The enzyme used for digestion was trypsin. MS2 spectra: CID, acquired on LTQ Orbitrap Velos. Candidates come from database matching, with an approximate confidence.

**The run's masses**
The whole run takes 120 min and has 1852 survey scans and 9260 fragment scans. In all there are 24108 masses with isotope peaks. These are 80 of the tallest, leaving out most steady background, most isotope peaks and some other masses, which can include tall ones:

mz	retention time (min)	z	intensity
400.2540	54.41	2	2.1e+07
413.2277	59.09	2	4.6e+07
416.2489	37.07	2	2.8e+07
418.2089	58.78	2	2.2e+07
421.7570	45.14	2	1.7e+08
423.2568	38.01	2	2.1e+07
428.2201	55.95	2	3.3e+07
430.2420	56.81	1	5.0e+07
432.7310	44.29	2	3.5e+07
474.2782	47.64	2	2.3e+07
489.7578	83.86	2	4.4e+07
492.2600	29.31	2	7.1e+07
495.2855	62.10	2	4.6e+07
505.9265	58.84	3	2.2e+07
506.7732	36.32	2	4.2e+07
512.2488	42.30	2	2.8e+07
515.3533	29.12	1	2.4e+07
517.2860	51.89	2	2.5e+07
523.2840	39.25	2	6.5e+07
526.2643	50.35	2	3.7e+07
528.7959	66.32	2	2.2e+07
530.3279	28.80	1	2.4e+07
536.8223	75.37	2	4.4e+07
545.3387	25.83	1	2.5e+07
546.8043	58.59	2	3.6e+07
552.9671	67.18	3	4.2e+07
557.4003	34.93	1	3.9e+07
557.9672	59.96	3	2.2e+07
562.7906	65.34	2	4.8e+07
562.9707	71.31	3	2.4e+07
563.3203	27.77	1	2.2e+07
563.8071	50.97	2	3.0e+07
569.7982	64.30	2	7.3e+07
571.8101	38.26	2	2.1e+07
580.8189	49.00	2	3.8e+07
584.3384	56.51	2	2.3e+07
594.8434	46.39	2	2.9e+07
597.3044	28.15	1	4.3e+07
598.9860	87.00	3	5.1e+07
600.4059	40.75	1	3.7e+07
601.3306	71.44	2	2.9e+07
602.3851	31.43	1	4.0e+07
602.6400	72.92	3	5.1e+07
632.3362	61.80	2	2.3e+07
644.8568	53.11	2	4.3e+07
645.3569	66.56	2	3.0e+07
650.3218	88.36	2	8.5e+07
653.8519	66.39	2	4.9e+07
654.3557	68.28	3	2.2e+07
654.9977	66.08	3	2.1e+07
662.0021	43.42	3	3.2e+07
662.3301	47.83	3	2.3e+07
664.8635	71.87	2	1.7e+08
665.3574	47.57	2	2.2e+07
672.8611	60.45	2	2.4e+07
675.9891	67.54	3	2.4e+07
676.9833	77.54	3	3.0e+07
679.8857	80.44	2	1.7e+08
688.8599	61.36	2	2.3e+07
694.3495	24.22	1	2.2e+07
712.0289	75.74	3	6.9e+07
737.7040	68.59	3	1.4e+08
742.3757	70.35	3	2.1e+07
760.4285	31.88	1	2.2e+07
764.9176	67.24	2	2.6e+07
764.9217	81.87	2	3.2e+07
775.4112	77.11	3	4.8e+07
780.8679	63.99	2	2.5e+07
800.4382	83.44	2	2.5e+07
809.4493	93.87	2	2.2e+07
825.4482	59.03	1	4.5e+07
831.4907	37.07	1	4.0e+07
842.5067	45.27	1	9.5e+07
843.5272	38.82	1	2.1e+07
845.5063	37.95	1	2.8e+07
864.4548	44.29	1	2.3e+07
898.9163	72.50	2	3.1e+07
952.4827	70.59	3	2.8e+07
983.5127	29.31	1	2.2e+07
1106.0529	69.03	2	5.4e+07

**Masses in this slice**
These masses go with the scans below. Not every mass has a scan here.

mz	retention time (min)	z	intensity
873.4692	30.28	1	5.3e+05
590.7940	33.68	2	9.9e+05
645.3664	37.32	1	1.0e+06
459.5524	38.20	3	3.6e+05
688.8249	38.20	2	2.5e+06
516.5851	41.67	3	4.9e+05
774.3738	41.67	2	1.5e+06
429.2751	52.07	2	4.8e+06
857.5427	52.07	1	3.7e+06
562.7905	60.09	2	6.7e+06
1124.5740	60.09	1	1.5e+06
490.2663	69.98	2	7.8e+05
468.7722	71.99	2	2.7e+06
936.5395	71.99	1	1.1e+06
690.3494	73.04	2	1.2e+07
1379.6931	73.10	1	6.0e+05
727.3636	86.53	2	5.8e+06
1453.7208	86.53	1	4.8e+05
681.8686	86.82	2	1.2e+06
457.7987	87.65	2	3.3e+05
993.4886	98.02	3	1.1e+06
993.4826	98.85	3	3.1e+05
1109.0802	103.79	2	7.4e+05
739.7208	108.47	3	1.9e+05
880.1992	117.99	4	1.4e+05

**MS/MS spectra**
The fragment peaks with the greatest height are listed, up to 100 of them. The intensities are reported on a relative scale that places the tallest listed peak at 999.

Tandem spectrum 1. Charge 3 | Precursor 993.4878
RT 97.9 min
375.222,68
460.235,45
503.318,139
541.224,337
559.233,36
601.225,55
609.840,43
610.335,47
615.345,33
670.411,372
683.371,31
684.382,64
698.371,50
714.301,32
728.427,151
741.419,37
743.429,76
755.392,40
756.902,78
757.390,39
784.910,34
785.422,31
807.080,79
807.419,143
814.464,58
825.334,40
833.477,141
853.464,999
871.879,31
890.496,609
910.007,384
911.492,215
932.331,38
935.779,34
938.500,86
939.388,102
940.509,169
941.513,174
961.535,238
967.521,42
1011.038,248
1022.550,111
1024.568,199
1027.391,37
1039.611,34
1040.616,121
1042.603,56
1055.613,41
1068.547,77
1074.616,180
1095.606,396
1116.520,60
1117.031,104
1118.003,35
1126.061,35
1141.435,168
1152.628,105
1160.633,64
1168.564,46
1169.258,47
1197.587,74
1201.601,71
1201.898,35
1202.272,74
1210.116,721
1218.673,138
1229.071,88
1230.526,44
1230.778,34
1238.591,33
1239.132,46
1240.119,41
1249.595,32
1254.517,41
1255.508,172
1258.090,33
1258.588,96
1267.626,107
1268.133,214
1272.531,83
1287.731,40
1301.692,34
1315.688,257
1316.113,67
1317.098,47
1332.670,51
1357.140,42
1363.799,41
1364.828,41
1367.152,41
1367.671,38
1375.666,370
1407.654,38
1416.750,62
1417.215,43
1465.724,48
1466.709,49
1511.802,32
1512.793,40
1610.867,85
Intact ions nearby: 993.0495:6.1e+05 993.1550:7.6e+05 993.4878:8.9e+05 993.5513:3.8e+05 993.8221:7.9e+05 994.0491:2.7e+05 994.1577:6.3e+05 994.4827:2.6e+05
Assignments:
mz,ion
503.318,y5
541.224,b5-H2O
559.233,b5
601.225,internal PWDSD
609.840,y12^2
683.371,y13^2
684.382,internal PSRFPV
825.334,b7-NH3
853.464,y16^2
871.879,b15-NH3^2
910.007,y17^2
939.388,b8-H2O
967.521,y18^2
1011.038,y19^2
1022.550,y10
1027.391,b9-NH3
1068.547,y20^2
1141.435,b10-H2O
1201.601,y22-NH3^2
1210.116,y22^2
1218.673,y12
1229.071,b22-H2O^2
1254.517,b11-H2O
1255.508,b11-NH3
1267.626,y23^2
1268.133,y23^2 isotope
1272.531,b11
1316.113,b24^2
1357.140,b25-NH3^2
1367.152,y25-NH3^2
1375.666,y25^2
1407.654,b26-NH3^2
ID: QVSEDPWDSDIPSRFPVGSFLDGVVTK as its M+1 isotope (99%)

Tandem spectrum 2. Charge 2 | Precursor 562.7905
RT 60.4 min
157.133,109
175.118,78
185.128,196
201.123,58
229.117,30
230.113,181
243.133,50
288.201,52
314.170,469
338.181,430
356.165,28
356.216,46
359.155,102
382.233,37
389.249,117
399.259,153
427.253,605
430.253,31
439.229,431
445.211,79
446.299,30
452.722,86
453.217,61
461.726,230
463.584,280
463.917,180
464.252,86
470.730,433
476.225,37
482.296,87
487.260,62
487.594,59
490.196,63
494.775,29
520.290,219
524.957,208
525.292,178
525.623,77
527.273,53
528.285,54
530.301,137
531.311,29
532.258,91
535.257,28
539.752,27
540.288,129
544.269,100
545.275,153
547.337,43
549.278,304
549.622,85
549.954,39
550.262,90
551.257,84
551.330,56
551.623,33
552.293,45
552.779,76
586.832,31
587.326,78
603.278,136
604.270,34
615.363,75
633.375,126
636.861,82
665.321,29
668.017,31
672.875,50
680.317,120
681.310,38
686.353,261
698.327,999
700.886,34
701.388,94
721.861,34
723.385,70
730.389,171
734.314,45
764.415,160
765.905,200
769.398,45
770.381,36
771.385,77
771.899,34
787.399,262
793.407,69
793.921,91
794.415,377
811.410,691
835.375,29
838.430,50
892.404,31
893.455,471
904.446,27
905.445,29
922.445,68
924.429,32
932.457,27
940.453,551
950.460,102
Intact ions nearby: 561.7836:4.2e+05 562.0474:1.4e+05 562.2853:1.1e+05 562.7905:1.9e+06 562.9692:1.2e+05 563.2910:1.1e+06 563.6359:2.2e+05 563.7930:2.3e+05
Assignments:
mz,ion
157.133,a2
175.118,y1
185.128,b2
230.113,internal QT
243.133,internal LE
314.170,b3
338.181,y2
356.216,internal LEI
399.259,a4
427.253,b4
439.229,y3
461.726,y7-H2O^2
470.730,y7^2
487.260,internal LEIM
527.273,y8^2
540.288,b5-H2O
549.278,y4-H2O
550.262,y4-NH3
680.317,y5-H2O
686.353,b6
698.327,y5
770.381,b7-NH3
787.399,b7
793.407,y6-H2O
811.410,y6
922.445,y7-H2O
932.457,b8-H2O
940.453,y7
950.460,b8
ID: ALEIMQTYR (99%)

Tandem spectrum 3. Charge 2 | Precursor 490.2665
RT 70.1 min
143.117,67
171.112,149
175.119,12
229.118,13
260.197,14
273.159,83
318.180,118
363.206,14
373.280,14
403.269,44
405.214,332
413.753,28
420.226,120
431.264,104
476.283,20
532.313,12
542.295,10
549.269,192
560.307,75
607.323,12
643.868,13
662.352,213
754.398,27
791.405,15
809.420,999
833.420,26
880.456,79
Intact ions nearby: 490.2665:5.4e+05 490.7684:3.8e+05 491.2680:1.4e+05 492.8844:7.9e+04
Assignments:
mz,ion
143.117,a2
171.112,b2
260.197,y2
318.180,b3
363.206,y3
403.269,a4
405.214,y7^2
420.226,y4
431.264,b4
532.313,a5
542.295,b5-H2O
549.269,y5
560.307,b5
662.352,y6
791.405,y7-H2O
809.420,y7
833.420,b8
880.456,y8
ID: VAFLEGCLK (99%)

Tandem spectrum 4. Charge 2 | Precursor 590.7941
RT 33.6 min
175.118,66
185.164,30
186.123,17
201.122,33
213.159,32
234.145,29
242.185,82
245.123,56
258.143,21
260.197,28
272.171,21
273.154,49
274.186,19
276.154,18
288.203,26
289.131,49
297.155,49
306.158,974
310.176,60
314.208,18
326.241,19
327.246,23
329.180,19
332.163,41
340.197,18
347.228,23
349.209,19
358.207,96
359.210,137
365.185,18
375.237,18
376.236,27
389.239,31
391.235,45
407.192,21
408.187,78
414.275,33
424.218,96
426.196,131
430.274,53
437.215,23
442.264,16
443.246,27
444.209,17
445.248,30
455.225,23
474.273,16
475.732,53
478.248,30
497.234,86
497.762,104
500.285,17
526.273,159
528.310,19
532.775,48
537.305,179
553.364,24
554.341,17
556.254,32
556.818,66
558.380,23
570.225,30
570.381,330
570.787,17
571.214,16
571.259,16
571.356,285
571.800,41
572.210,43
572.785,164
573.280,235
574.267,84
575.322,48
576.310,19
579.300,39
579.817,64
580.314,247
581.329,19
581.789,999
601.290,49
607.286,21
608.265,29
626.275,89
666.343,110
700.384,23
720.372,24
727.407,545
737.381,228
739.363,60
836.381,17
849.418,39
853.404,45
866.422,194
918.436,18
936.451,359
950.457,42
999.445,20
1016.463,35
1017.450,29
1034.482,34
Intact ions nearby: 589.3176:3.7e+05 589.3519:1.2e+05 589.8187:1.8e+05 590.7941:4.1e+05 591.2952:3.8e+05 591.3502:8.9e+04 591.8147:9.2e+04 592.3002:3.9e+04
Assignments:
mz,ion
297.155,b3-H2O
310.176,y2
329.180,internal KEA
407.192,y3-NH3
424.218,y3
426.196,b4-H2O
444.209,b4
497.234,b5-H2O
497.762,y8^2
526.273,y9^2
537.305,y4
581.789,precursor-H2O^2
626.275,b6-H2O
666.343,y5
737.381,y6
739.363,b7-H2O
853.404,b8-H2O
866.422,y7
1016.463,b9-H2O
1017.450,b9-NH3
1034.482,b9
ID: EGKEAELNYK (99%)

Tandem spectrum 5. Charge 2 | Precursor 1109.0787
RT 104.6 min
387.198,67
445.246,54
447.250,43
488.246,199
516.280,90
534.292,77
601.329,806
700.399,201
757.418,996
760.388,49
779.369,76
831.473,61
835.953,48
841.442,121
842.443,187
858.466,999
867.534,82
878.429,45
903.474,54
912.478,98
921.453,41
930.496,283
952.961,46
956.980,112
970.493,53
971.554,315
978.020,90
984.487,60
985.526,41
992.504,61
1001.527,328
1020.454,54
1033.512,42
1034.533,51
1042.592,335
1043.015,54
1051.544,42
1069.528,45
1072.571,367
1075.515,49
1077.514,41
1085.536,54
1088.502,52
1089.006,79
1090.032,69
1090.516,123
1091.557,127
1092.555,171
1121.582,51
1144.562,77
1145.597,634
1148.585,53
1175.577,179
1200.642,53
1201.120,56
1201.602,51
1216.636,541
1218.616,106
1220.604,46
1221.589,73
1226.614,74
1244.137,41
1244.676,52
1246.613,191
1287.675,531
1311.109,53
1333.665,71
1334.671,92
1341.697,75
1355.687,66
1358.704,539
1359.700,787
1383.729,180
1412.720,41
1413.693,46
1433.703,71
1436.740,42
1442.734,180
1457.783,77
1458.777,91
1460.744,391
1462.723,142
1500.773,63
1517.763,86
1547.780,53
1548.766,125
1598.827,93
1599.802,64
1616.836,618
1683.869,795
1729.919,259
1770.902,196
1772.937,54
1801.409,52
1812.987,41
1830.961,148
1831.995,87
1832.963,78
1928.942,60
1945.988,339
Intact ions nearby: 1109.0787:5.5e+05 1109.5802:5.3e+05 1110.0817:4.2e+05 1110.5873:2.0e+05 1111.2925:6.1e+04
Assignments:
mz,ion
387.198,y3
488.246,y4
516.280,b5-H2O
534.292,b5
601.329,y5
700.399,y6
757.418,y7
760.388,b7
841.442,b8-H2O
842.443,y17^2
858.466,y8
912.478,b9-H2O
930.496,b9
971.554,y9
978.020,y20^2
1001.527,b10
1042.592,y10
1072.571,b11
1145.597,y11
1175.577,b12
1216.636,y12
1218.616,a13
1246.613,b13
1287.675,y13
1341.697,b14-H2O
1358.704,y14
1359.700,b14
1442.734,b15-H2O
1457.783,y15
1458.777,y15 isotope
1460.744,b15
1517.763,b16
1598.827,b17-H2O
1616.836,b17
1683.869,y17
1729.919,b18
1770.902,y18
1830.961,b19
1945.988,b20
ID: VYLASPEVAAACAITGVITDPR (99%)

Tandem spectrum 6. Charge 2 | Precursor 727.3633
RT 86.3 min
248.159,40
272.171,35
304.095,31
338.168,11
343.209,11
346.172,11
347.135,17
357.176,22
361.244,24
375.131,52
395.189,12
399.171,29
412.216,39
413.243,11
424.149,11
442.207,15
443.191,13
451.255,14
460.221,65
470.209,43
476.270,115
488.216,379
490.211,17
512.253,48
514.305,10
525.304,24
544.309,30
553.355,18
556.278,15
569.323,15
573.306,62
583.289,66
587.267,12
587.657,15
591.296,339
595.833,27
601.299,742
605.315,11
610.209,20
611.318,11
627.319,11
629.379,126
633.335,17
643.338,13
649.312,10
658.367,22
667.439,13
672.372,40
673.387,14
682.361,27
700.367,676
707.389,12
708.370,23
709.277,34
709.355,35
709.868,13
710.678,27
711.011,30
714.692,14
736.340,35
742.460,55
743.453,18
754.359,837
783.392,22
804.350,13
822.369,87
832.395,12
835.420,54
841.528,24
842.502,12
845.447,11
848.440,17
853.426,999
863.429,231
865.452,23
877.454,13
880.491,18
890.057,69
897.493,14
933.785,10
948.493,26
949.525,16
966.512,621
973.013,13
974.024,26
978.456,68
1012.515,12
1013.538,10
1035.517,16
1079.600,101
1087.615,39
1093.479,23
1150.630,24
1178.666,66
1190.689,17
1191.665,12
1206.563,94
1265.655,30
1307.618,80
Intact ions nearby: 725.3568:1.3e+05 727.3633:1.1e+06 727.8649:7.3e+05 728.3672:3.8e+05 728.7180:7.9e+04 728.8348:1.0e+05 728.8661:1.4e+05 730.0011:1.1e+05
Assignments:
mz,ion
248.159,y2
304.095,b3
347.135,a4
361.244,y3
375.131,b4
460.221,a5
470.209,b5-H2O
476.270,y4
488.216,b5
573.306,a6
583.289,b6-H2O
591.296,y5
601.299,b6
633.335,y11^2
672.372,a7
682.361,b7-H2O
700.367,b7
754.359,y6
835.420,y7-H2O
853.426,y7
863.429,b8
948.493,y8-H2O
966.512,y8
978.456,b9
1079.600,y9
1093.479,b10
1150.630,y10
1206.563,b11
1265.655,y11
1307.618,b12
ID: GMDALIVYDDLTK (99%)

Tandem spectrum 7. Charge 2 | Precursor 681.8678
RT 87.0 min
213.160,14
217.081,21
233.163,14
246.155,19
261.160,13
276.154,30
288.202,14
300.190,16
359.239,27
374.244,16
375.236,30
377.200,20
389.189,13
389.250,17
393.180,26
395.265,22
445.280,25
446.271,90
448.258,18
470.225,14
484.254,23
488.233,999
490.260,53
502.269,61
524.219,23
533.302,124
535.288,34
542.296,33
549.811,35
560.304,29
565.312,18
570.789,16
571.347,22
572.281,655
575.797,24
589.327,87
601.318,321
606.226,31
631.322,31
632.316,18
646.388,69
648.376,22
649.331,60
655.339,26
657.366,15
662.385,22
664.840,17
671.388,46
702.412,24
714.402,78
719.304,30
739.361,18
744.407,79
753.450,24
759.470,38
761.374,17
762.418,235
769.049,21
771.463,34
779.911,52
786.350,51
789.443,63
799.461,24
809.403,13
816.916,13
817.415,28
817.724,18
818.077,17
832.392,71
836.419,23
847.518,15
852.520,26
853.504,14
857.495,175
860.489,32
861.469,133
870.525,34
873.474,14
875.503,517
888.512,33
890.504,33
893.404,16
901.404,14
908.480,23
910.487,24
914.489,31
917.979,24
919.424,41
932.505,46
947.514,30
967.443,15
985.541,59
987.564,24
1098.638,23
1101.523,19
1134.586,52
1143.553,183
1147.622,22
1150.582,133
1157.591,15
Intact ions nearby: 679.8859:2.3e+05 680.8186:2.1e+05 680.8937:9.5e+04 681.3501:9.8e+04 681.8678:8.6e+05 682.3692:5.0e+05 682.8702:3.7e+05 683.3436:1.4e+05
Assignments:
mz,ion
213.160,b2
233.163,internal FL-CO
261.160,internal FL
276.154,y2
300.190,b3
374.244,internal FLL
445.280,internal AFLL
470.225,y4-H2O
484.254,b5-H2O
488.233,y4
502.269,b5
575.797,y10^2
601.318,y5
631.322,b6-H2O
649.331,b6
714.402,y6
744.407,b7-H2O
762.418,b7
857.495,b8-H2O
861.469,y7
875.503,b8
914.489,y8-H2O
932.505,y8
1150.582,y10
ID: VISMAFLLPDEK (99%)

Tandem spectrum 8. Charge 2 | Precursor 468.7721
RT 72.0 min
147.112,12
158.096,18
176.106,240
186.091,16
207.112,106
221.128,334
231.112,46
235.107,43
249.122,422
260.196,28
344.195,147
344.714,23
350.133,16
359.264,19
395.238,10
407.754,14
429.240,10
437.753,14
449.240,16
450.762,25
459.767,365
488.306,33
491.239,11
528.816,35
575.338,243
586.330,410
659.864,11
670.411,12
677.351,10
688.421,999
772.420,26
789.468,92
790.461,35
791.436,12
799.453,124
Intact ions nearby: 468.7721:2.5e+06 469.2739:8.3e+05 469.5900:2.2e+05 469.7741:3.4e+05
Assignments:
mz,ion
147.112,y1
221.128,a2
231.112,b2-H2O
249.122,b2
260.196,y2
344.195,b3-H2O
344.714,y6^2
359.264,y3
395.238,y7^2
449.240,b4
459.767,precursor-H2O^2
488.306,y4
575.338,y5
670.411,y6-H2O
677.351,b6
688.421,y6
772.420,b7-H2O
789.468,y7
ID: FTLSEVLK (99%)

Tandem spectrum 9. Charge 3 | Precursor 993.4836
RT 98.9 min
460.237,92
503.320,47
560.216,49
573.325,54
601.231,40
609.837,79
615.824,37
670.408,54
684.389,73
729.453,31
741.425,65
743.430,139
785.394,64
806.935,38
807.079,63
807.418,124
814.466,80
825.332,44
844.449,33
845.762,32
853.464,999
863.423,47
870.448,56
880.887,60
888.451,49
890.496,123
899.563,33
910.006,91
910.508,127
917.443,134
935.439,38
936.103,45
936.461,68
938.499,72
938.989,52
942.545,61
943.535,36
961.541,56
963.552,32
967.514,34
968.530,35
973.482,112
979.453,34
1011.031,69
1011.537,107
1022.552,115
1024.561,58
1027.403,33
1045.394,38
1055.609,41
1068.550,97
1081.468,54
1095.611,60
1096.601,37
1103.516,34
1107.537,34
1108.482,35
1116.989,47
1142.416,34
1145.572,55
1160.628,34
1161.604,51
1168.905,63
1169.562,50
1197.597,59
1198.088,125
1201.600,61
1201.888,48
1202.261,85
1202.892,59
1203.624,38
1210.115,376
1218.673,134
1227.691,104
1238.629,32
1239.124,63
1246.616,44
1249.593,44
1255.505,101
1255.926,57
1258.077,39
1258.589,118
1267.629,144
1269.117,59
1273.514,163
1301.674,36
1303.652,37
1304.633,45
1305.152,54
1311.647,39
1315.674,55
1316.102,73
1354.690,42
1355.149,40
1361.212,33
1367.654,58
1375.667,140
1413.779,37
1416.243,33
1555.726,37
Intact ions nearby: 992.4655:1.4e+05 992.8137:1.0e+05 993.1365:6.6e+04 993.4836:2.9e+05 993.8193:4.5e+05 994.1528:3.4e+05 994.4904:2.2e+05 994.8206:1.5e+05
Assignments:
mz,ion
503.320,y5
560.216,b5
609.837,y12^2
825.332,b7-H2O
844.449,y16-H2O^2
853.464,y16^2
880.887,b15^2
910.006,y17^2
910.508,y17^2 isotope
917.443,y25^3
967.514,y18^2
1011.031,y19^2
1011.537,y19^2 isotope
1022.552,y10
1027.403,b9-H2O
1045.394,b9
1068.550,y20^2
1142.416,b10-H2O
1161.604,y21^2
1201.600,y22-NH3^2
1210.115,y22^2
1218.673,y12
1255.505,b11-H2O
1258.077,b23-H2O^2
1267.629,y23^2
1273.514,b11
1375.667,y25^2
ID: Q(+0.98)VSEDPWDSDIPSRFPVGSFLDGVVTK (85%)

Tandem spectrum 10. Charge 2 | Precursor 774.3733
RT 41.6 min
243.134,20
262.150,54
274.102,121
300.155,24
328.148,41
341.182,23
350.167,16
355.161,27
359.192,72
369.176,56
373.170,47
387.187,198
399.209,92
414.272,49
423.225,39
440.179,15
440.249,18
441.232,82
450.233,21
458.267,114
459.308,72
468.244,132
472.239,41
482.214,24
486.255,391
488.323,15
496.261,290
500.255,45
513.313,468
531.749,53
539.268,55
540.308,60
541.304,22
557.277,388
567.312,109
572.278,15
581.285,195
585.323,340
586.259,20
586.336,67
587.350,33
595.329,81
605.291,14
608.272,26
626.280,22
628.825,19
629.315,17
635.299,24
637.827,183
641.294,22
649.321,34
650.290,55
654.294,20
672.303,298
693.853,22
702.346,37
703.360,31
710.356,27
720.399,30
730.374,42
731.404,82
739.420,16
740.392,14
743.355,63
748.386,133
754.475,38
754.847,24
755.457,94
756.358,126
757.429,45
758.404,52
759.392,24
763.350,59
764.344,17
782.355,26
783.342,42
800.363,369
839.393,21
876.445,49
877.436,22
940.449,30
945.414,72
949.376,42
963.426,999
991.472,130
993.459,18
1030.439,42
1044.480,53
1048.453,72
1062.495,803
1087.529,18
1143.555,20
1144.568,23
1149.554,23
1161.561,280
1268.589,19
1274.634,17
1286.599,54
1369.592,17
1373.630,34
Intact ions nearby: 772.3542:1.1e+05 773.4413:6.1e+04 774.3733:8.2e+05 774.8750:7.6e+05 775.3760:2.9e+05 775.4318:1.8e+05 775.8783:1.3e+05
Assignments:
mz,ion
243.134,internal EI
262.150,y2
274.102,b3
300.155,internal GEI
359.192,a4
369.176,b4-H2O
387.187,b4
399.209,y3
468.244,b5-H2O
482.214,y8^2
486.255,b5
500.255,y4
531.749,y9^2
539.268,y5-H2O
557.277,y5
567.312,b6-H2O
572.278,y10-H2O^2
581.285,y10^2
585.323,b6
628.825,y11-H2O^2
629.315,y11-NH3^2
637.827,y11^2
654.294,y6-H2O
672.303,y6
702.346,y12^2
730.374,b7-H2O
748.386,b7
782.355,y7-H2O
783.342,y7-NH3
800.363,y7
876.445,b8
945.414,y8-H2O
963.426,y8
991.472,b9
1044.480,y9-H2O
1062.495,y9
1143.555,y10-H2O
1144.568,y10-H2O isotope
1161.561,y10
1268.589,b12-H2O
1274.634,y11
1286.599,b12
1373.630,b13
ID: SGEIVVYQDGTHSR (99%)

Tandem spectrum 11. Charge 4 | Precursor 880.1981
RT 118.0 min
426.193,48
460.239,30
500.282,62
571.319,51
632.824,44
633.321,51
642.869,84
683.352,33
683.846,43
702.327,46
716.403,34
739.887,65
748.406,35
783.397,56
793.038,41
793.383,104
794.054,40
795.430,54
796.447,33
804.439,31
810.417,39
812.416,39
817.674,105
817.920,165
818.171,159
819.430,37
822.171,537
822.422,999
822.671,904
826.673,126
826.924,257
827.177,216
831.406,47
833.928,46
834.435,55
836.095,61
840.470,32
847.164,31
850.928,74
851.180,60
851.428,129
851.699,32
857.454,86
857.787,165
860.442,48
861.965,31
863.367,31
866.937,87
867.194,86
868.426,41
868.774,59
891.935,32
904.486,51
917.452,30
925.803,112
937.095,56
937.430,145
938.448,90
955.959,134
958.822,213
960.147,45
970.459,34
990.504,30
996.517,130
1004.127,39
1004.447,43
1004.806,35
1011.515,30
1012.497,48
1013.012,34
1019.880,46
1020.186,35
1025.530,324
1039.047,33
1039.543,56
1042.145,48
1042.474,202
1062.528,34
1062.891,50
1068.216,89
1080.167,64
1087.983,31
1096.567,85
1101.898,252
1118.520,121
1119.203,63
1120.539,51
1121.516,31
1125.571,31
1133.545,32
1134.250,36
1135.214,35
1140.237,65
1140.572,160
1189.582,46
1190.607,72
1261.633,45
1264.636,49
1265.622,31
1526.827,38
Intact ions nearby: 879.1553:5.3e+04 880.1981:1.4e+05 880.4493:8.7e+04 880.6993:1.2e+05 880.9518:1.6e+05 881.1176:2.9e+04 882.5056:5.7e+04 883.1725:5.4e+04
Assignments:
mz,ion
426.193,b4-H2O
632.824,y11^2
633.321,y11^2 isotope
683.352,y12^2
739.887,y13^2
783.397,y14^2
793.038,y21^3
795.430,b15-H2O^2
804.439,b15^2
826.673,y30^4
826.924,y30^4 isotope
827.177,y30^4 2nd isotope
833.928,y15^2
834.435,y15^2 isotope
860.442,b16-NH3^2
868.426,y23^3
917.452,b17-H2O^2
925.803,y25^3
955.959,y17^2
958.822,y26^3
996.517,y27^3
1011.515,b19-H2O^2
1012.497,y18^2
1025.530,y28^3
1068.216,y29^3
1101.898,y30^3
1120.539,y20^2
1140.237,y31^3
1140.572,y31^3 isotope
1264.636,y11
ID: VDTQSLVTALLHDTLEDTSLTPEEIESTFGKK (95%)

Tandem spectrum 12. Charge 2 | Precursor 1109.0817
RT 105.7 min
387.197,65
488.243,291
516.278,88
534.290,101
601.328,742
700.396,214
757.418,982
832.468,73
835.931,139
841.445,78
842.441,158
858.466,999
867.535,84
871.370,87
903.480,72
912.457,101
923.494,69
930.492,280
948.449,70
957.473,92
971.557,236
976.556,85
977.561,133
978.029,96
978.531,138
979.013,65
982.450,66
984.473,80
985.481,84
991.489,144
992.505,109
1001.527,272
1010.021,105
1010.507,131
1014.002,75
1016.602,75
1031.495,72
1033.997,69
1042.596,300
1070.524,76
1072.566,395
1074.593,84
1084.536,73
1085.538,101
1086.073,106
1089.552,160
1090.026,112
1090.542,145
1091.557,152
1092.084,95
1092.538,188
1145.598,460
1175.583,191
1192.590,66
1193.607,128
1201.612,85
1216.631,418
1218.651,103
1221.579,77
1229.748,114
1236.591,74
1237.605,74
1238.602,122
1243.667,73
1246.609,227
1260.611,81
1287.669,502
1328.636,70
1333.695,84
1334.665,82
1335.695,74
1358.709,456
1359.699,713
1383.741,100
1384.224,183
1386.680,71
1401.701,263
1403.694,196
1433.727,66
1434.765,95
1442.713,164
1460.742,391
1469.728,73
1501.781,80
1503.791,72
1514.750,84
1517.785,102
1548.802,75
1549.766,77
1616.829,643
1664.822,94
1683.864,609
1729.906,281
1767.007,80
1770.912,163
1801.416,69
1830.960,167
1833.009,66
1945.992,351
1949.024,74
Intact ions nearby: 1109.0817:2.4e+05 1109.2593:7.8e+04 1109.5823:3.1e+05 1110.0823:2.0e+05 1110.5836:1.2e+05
The same precursor as scan 5. Shared peaks include scan 5's y10, y11, y12, y13, y14, y17, y17^2 and y18.
Assignments:
mz,ion
387.197,y3
488.243,y4
516.278,b5-H2O
534.290,b5
601.328,y5
700.396,y6
757.418,y7
841.445,b8-H2O
842.441,y17^2
858.466,y8
912.457,y19-H2O^2
930.492,b9
971.557,y9
1001.527,b10
1042.596,y10
1072.566,b11
1145.598,y11
1175.583,b12
1216.631,y12
1246.609,b13
1287.669,y13
1358.709,y14
1359.699,b14
1442.713,b15-H2O
1460.742,b15
1616.829,b17
1683.864,y17
1729.906,b18
1770.912,y18
1830.960,b19
1945.992,b20
ID: VYLASPEVAAACAITGVITDPR (99%)

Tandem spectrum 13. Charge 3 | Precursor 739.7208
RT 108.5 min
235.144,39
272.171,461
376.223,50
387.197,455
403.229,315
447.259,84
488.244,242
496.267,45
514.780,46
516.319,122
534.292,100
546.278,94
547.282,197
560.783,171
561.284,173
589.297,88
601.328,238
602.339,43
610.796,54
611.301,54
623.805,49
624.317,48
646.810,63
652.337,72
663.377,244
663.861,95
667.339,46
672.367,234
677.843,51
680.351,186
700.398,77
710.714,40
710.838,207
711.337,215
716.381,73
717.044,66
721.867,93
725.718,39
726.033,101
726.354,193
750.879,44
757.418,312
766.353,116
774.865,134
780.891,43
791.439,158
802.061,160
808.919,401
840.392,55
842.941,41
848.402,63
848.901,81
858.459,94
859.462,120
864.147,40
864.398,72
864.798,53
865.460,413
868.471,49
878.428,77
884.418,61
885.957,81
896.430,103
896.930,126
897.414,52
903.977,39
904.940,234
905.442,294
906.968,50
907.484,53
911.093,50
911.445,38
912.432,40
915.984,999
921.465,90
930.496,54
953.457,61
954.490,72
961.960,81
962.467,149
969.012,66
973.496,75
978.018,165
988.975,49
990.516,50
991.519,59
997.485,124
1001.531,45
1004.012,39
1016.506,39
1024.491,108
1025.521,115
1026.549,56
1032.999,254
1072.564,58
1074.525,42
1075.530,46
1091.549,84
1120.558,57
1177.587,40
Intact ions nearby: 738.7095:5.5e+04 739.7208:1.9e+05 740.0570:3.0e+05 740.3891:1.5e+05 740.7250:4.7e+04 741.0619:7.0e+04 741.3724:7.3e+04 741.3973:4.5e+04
The same neutral mass as scan 5, in a different charge state, but 4 min later. Shared peaks include that scan's b11, y3, y4, y5, y6, y7, y8 and y20^2.
Assignments:
mz,ion
235.144,a2
272.171,y2
376.223,b3
387.197,y3
447.259,b4
488.244,y4
534.292,b5
601.328,y5
700.398,y6
757.418,y7
858.459,y8
859.462,b8
885.957,y18^2
921.465,y19^2
930.496,b9
969.012,y20-H2O^2
978.018,y20^2
1001.531,b10
1072.564,b11
ID: VYLASPEVAAACAITGVITDPR (99%)

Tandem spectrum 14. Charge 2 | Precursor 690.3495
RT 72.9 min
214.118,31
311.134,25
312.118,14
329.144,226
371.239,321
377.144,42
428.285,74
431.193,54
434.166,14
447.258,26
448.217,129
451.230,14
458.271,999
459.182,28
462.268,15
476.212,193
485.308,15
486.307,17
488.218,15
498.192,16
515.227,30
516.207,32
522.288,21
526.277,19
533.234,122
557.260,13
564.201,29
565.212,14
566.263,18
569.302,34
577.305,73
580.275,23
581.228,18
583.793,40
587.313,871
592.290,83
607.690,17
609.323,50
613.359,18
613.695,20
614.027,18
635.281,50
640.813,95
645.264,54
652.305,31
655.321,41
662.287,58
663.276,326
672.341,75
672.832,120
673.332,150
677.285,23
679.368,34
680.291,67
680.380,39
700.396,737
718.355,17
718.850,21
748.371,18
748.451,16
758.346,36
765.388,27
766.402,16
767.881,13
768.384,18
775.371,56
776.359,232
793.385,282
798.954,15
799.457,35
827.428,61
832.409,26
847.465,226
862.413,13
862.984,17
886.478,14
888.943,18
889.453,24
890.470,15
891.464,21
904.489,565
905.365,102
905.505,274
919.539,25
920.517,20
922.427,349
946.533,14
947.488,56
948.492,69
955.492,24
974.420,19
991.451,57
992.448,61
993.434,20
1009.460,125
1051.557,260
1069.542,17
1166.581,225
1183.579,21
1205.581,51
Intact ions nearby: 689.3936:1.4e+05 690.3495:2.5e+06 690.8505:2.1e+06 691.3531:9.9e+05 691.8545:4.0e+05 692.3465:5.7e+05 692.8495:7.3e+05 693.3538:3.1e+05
Assignments:
mz,ion
214.118,b2
311.134,b3-H2O
312.118,b3-NH3
329.144,b3
371.239,y3
377.144,internal NDF
434.166,internal NDFG
448.217,a4
458.271,y4
459.182,b4-NH3
476.212,b4
515.227,b5-H2O
516.207,b5-NH3
526.277,y9^2
533.234,b5
569.302,y5-H2O
583.793,y10^2
587.313,y5
640.813,y11^2
662.287,b6-H2O
663.276,b6-NH3
700.396,y6
765.388,a7
775.371,b7-H2O
776.359,b7-NH3
793.385,b7
847.465,y7
886.478,y8-H2O
904.489,y8
922.427,b8
991.451,b9-H2O
992.448,b9-H2O isotope
1009.460,b9
1051.557,y9
1166.581,y10
1205.581,b11
ID: VNDFGFIESPVR (99%)

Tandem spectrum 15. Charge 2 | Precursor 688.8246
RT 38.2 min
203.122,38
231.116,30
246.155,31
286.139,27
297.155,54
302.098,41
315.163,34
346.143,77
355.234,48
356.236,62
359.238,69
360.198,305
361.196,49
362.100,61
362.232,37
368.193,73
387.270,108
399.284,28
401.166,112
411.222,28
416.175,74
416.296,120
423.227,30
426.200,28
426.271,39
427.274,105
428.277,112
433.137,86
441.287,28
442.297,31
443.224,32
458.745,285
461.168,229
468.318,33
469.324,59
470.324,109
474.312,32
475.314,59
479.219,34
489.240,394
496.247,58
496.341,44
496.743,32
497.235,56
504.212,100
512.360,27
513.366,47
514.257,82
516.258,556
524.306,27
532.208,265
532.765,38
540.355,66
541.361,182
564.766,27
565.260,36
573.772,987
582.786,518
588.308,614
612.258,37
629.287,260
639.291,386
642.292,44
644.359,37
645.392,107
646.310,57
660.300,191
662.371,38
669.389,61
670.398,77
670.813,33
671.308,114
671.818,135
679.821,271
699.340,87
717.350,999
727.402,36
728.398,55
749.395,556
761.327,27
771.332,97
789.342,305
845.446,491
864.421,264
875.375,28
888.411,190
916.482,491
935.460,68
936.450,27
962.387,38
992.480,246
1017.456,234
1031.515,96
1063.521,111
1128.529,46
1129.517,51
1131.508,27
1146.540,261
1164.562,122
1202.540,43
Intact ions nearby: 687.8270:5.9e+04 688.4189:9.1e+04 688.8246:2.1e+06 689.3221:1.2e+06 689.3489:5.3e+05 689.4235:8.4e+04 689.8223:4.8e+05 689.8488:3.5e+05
Assignments:
mz,ion
203.122,a2
231.116,b2
246.155,y2
302.098,internal DDA
315.163,internal DAK
346.143,b3
360.198,y3
362.100,internal MDD
423.227,y7^2
433.137,internal MDDA
458.745,y8^2
461.168,b4
489.240,y4
504.212,a5
516.258,y9^2
532.208,b5
564.766,y10-H2O^2
565.260,y10-NH3^2
573.772,y10^2
588.308,y5
639.291,y11^2
642.292,b6-H2O
660.300,b6
679.821,precursor-H2O^2
699.340,y6-H2O
717.350,y6
771.332,b7-H2O
789.342,b7
845.446,y7
888.411,b8
916.482,y8
1017.456,b9
1031.515,y9
1128.529,y10-H2O
1129.517,y10-NH3
1146.540,y10
1202.540,b11
ID: VMDDAKEVENAR (99%)

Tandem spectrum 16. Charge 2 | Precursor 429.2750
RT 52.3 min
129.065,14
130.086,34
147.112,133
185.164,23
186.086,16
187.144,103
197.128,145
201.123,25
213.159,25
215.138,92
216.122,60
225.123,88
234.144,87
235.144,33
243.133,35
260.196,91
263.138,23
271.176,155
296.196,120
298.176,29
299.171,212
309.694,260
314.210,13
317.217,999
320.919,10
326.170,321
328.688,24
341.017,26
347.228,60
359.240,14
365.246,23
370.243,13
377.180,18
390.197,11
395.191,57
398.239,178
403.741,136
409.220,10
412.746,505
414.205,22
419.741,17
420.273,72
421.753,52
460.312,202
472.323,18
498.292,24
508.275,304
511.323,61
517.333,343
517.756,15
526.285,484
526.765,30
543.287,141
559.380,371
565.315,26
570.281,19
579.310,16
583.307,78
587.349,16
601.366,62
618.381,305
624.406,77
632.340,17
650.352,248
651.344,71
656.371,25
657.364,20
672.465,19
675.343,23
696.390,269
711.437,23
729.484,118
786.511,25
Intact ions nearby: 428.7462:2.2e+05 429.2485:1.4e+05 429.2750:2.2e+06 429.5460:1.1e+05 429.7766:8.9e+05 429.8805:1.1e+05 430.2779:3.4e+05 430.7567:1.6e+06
Assignments:
mz,ion
129.065,b2
130.086,y1-NH3
147.112,y1
186.086,b3
234.144,y2
271.176,a4
299.171,b4
347.228,y3
365.246,y7^2
370.243,a5
398.239,b5
420.273,precursor-H2O^2
460.312,y4
511.323,b6
559.380,y5
624.406,b7
672.465,y6
711.437,b8
729.484,y7
786.511,y8
ID: AGGLVIISK (99%)

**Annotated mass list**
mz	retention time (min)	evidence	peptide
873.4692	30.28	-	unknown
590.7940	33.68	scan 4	EGKEAELNYK
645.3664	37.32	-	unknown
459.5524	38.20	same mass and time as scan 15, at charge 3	VMDDAKEVENAR
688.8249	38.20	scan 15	VMDDAKEVENAR
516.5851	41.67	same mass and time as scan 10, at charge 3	SGEIVVYQDGTHSR
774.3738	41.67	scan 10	SGEIVVYQDGTHSR
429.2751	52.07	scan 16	AGGLVIISK
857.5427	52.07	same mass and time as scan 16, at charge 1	AGGLVIISK
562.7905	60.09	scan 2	ALEIMQTYR
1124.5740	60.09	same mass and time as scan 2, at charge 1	ALEIMQTYR
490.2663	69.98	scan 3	VAFLEGCLK
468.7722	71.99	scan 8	FTLSEVLK
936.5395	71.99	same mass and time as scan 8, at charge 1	FTLSEVLK
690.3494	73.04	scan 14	VNDFGFIESPVR
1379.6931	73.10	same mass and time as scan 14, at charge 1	VNDFGFIESPVR
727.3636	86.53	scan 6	GMDALIVYDDLTK
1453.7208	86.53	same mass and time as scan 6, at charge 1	GMDALIVYDDLTK
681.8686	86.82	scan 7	VISMAFLLPDEK
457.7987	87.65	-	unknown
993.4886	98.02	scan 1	QVSEDPWDSDIPSRFPVGSFLDGVVTK as its M+1 isotope
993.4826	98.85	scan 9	Q(+0.98)VSEDPWDSDIPSRFPVGSFLDGVVTK
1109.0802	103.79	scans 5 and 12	VYLASPEVAAACAITGVITDPR
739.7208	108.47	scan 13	VYLASPEVAAACAITGVITDPR
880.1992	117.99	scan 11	VDTQSLVTALLHDTLEDTSLTPEEIESTFGKK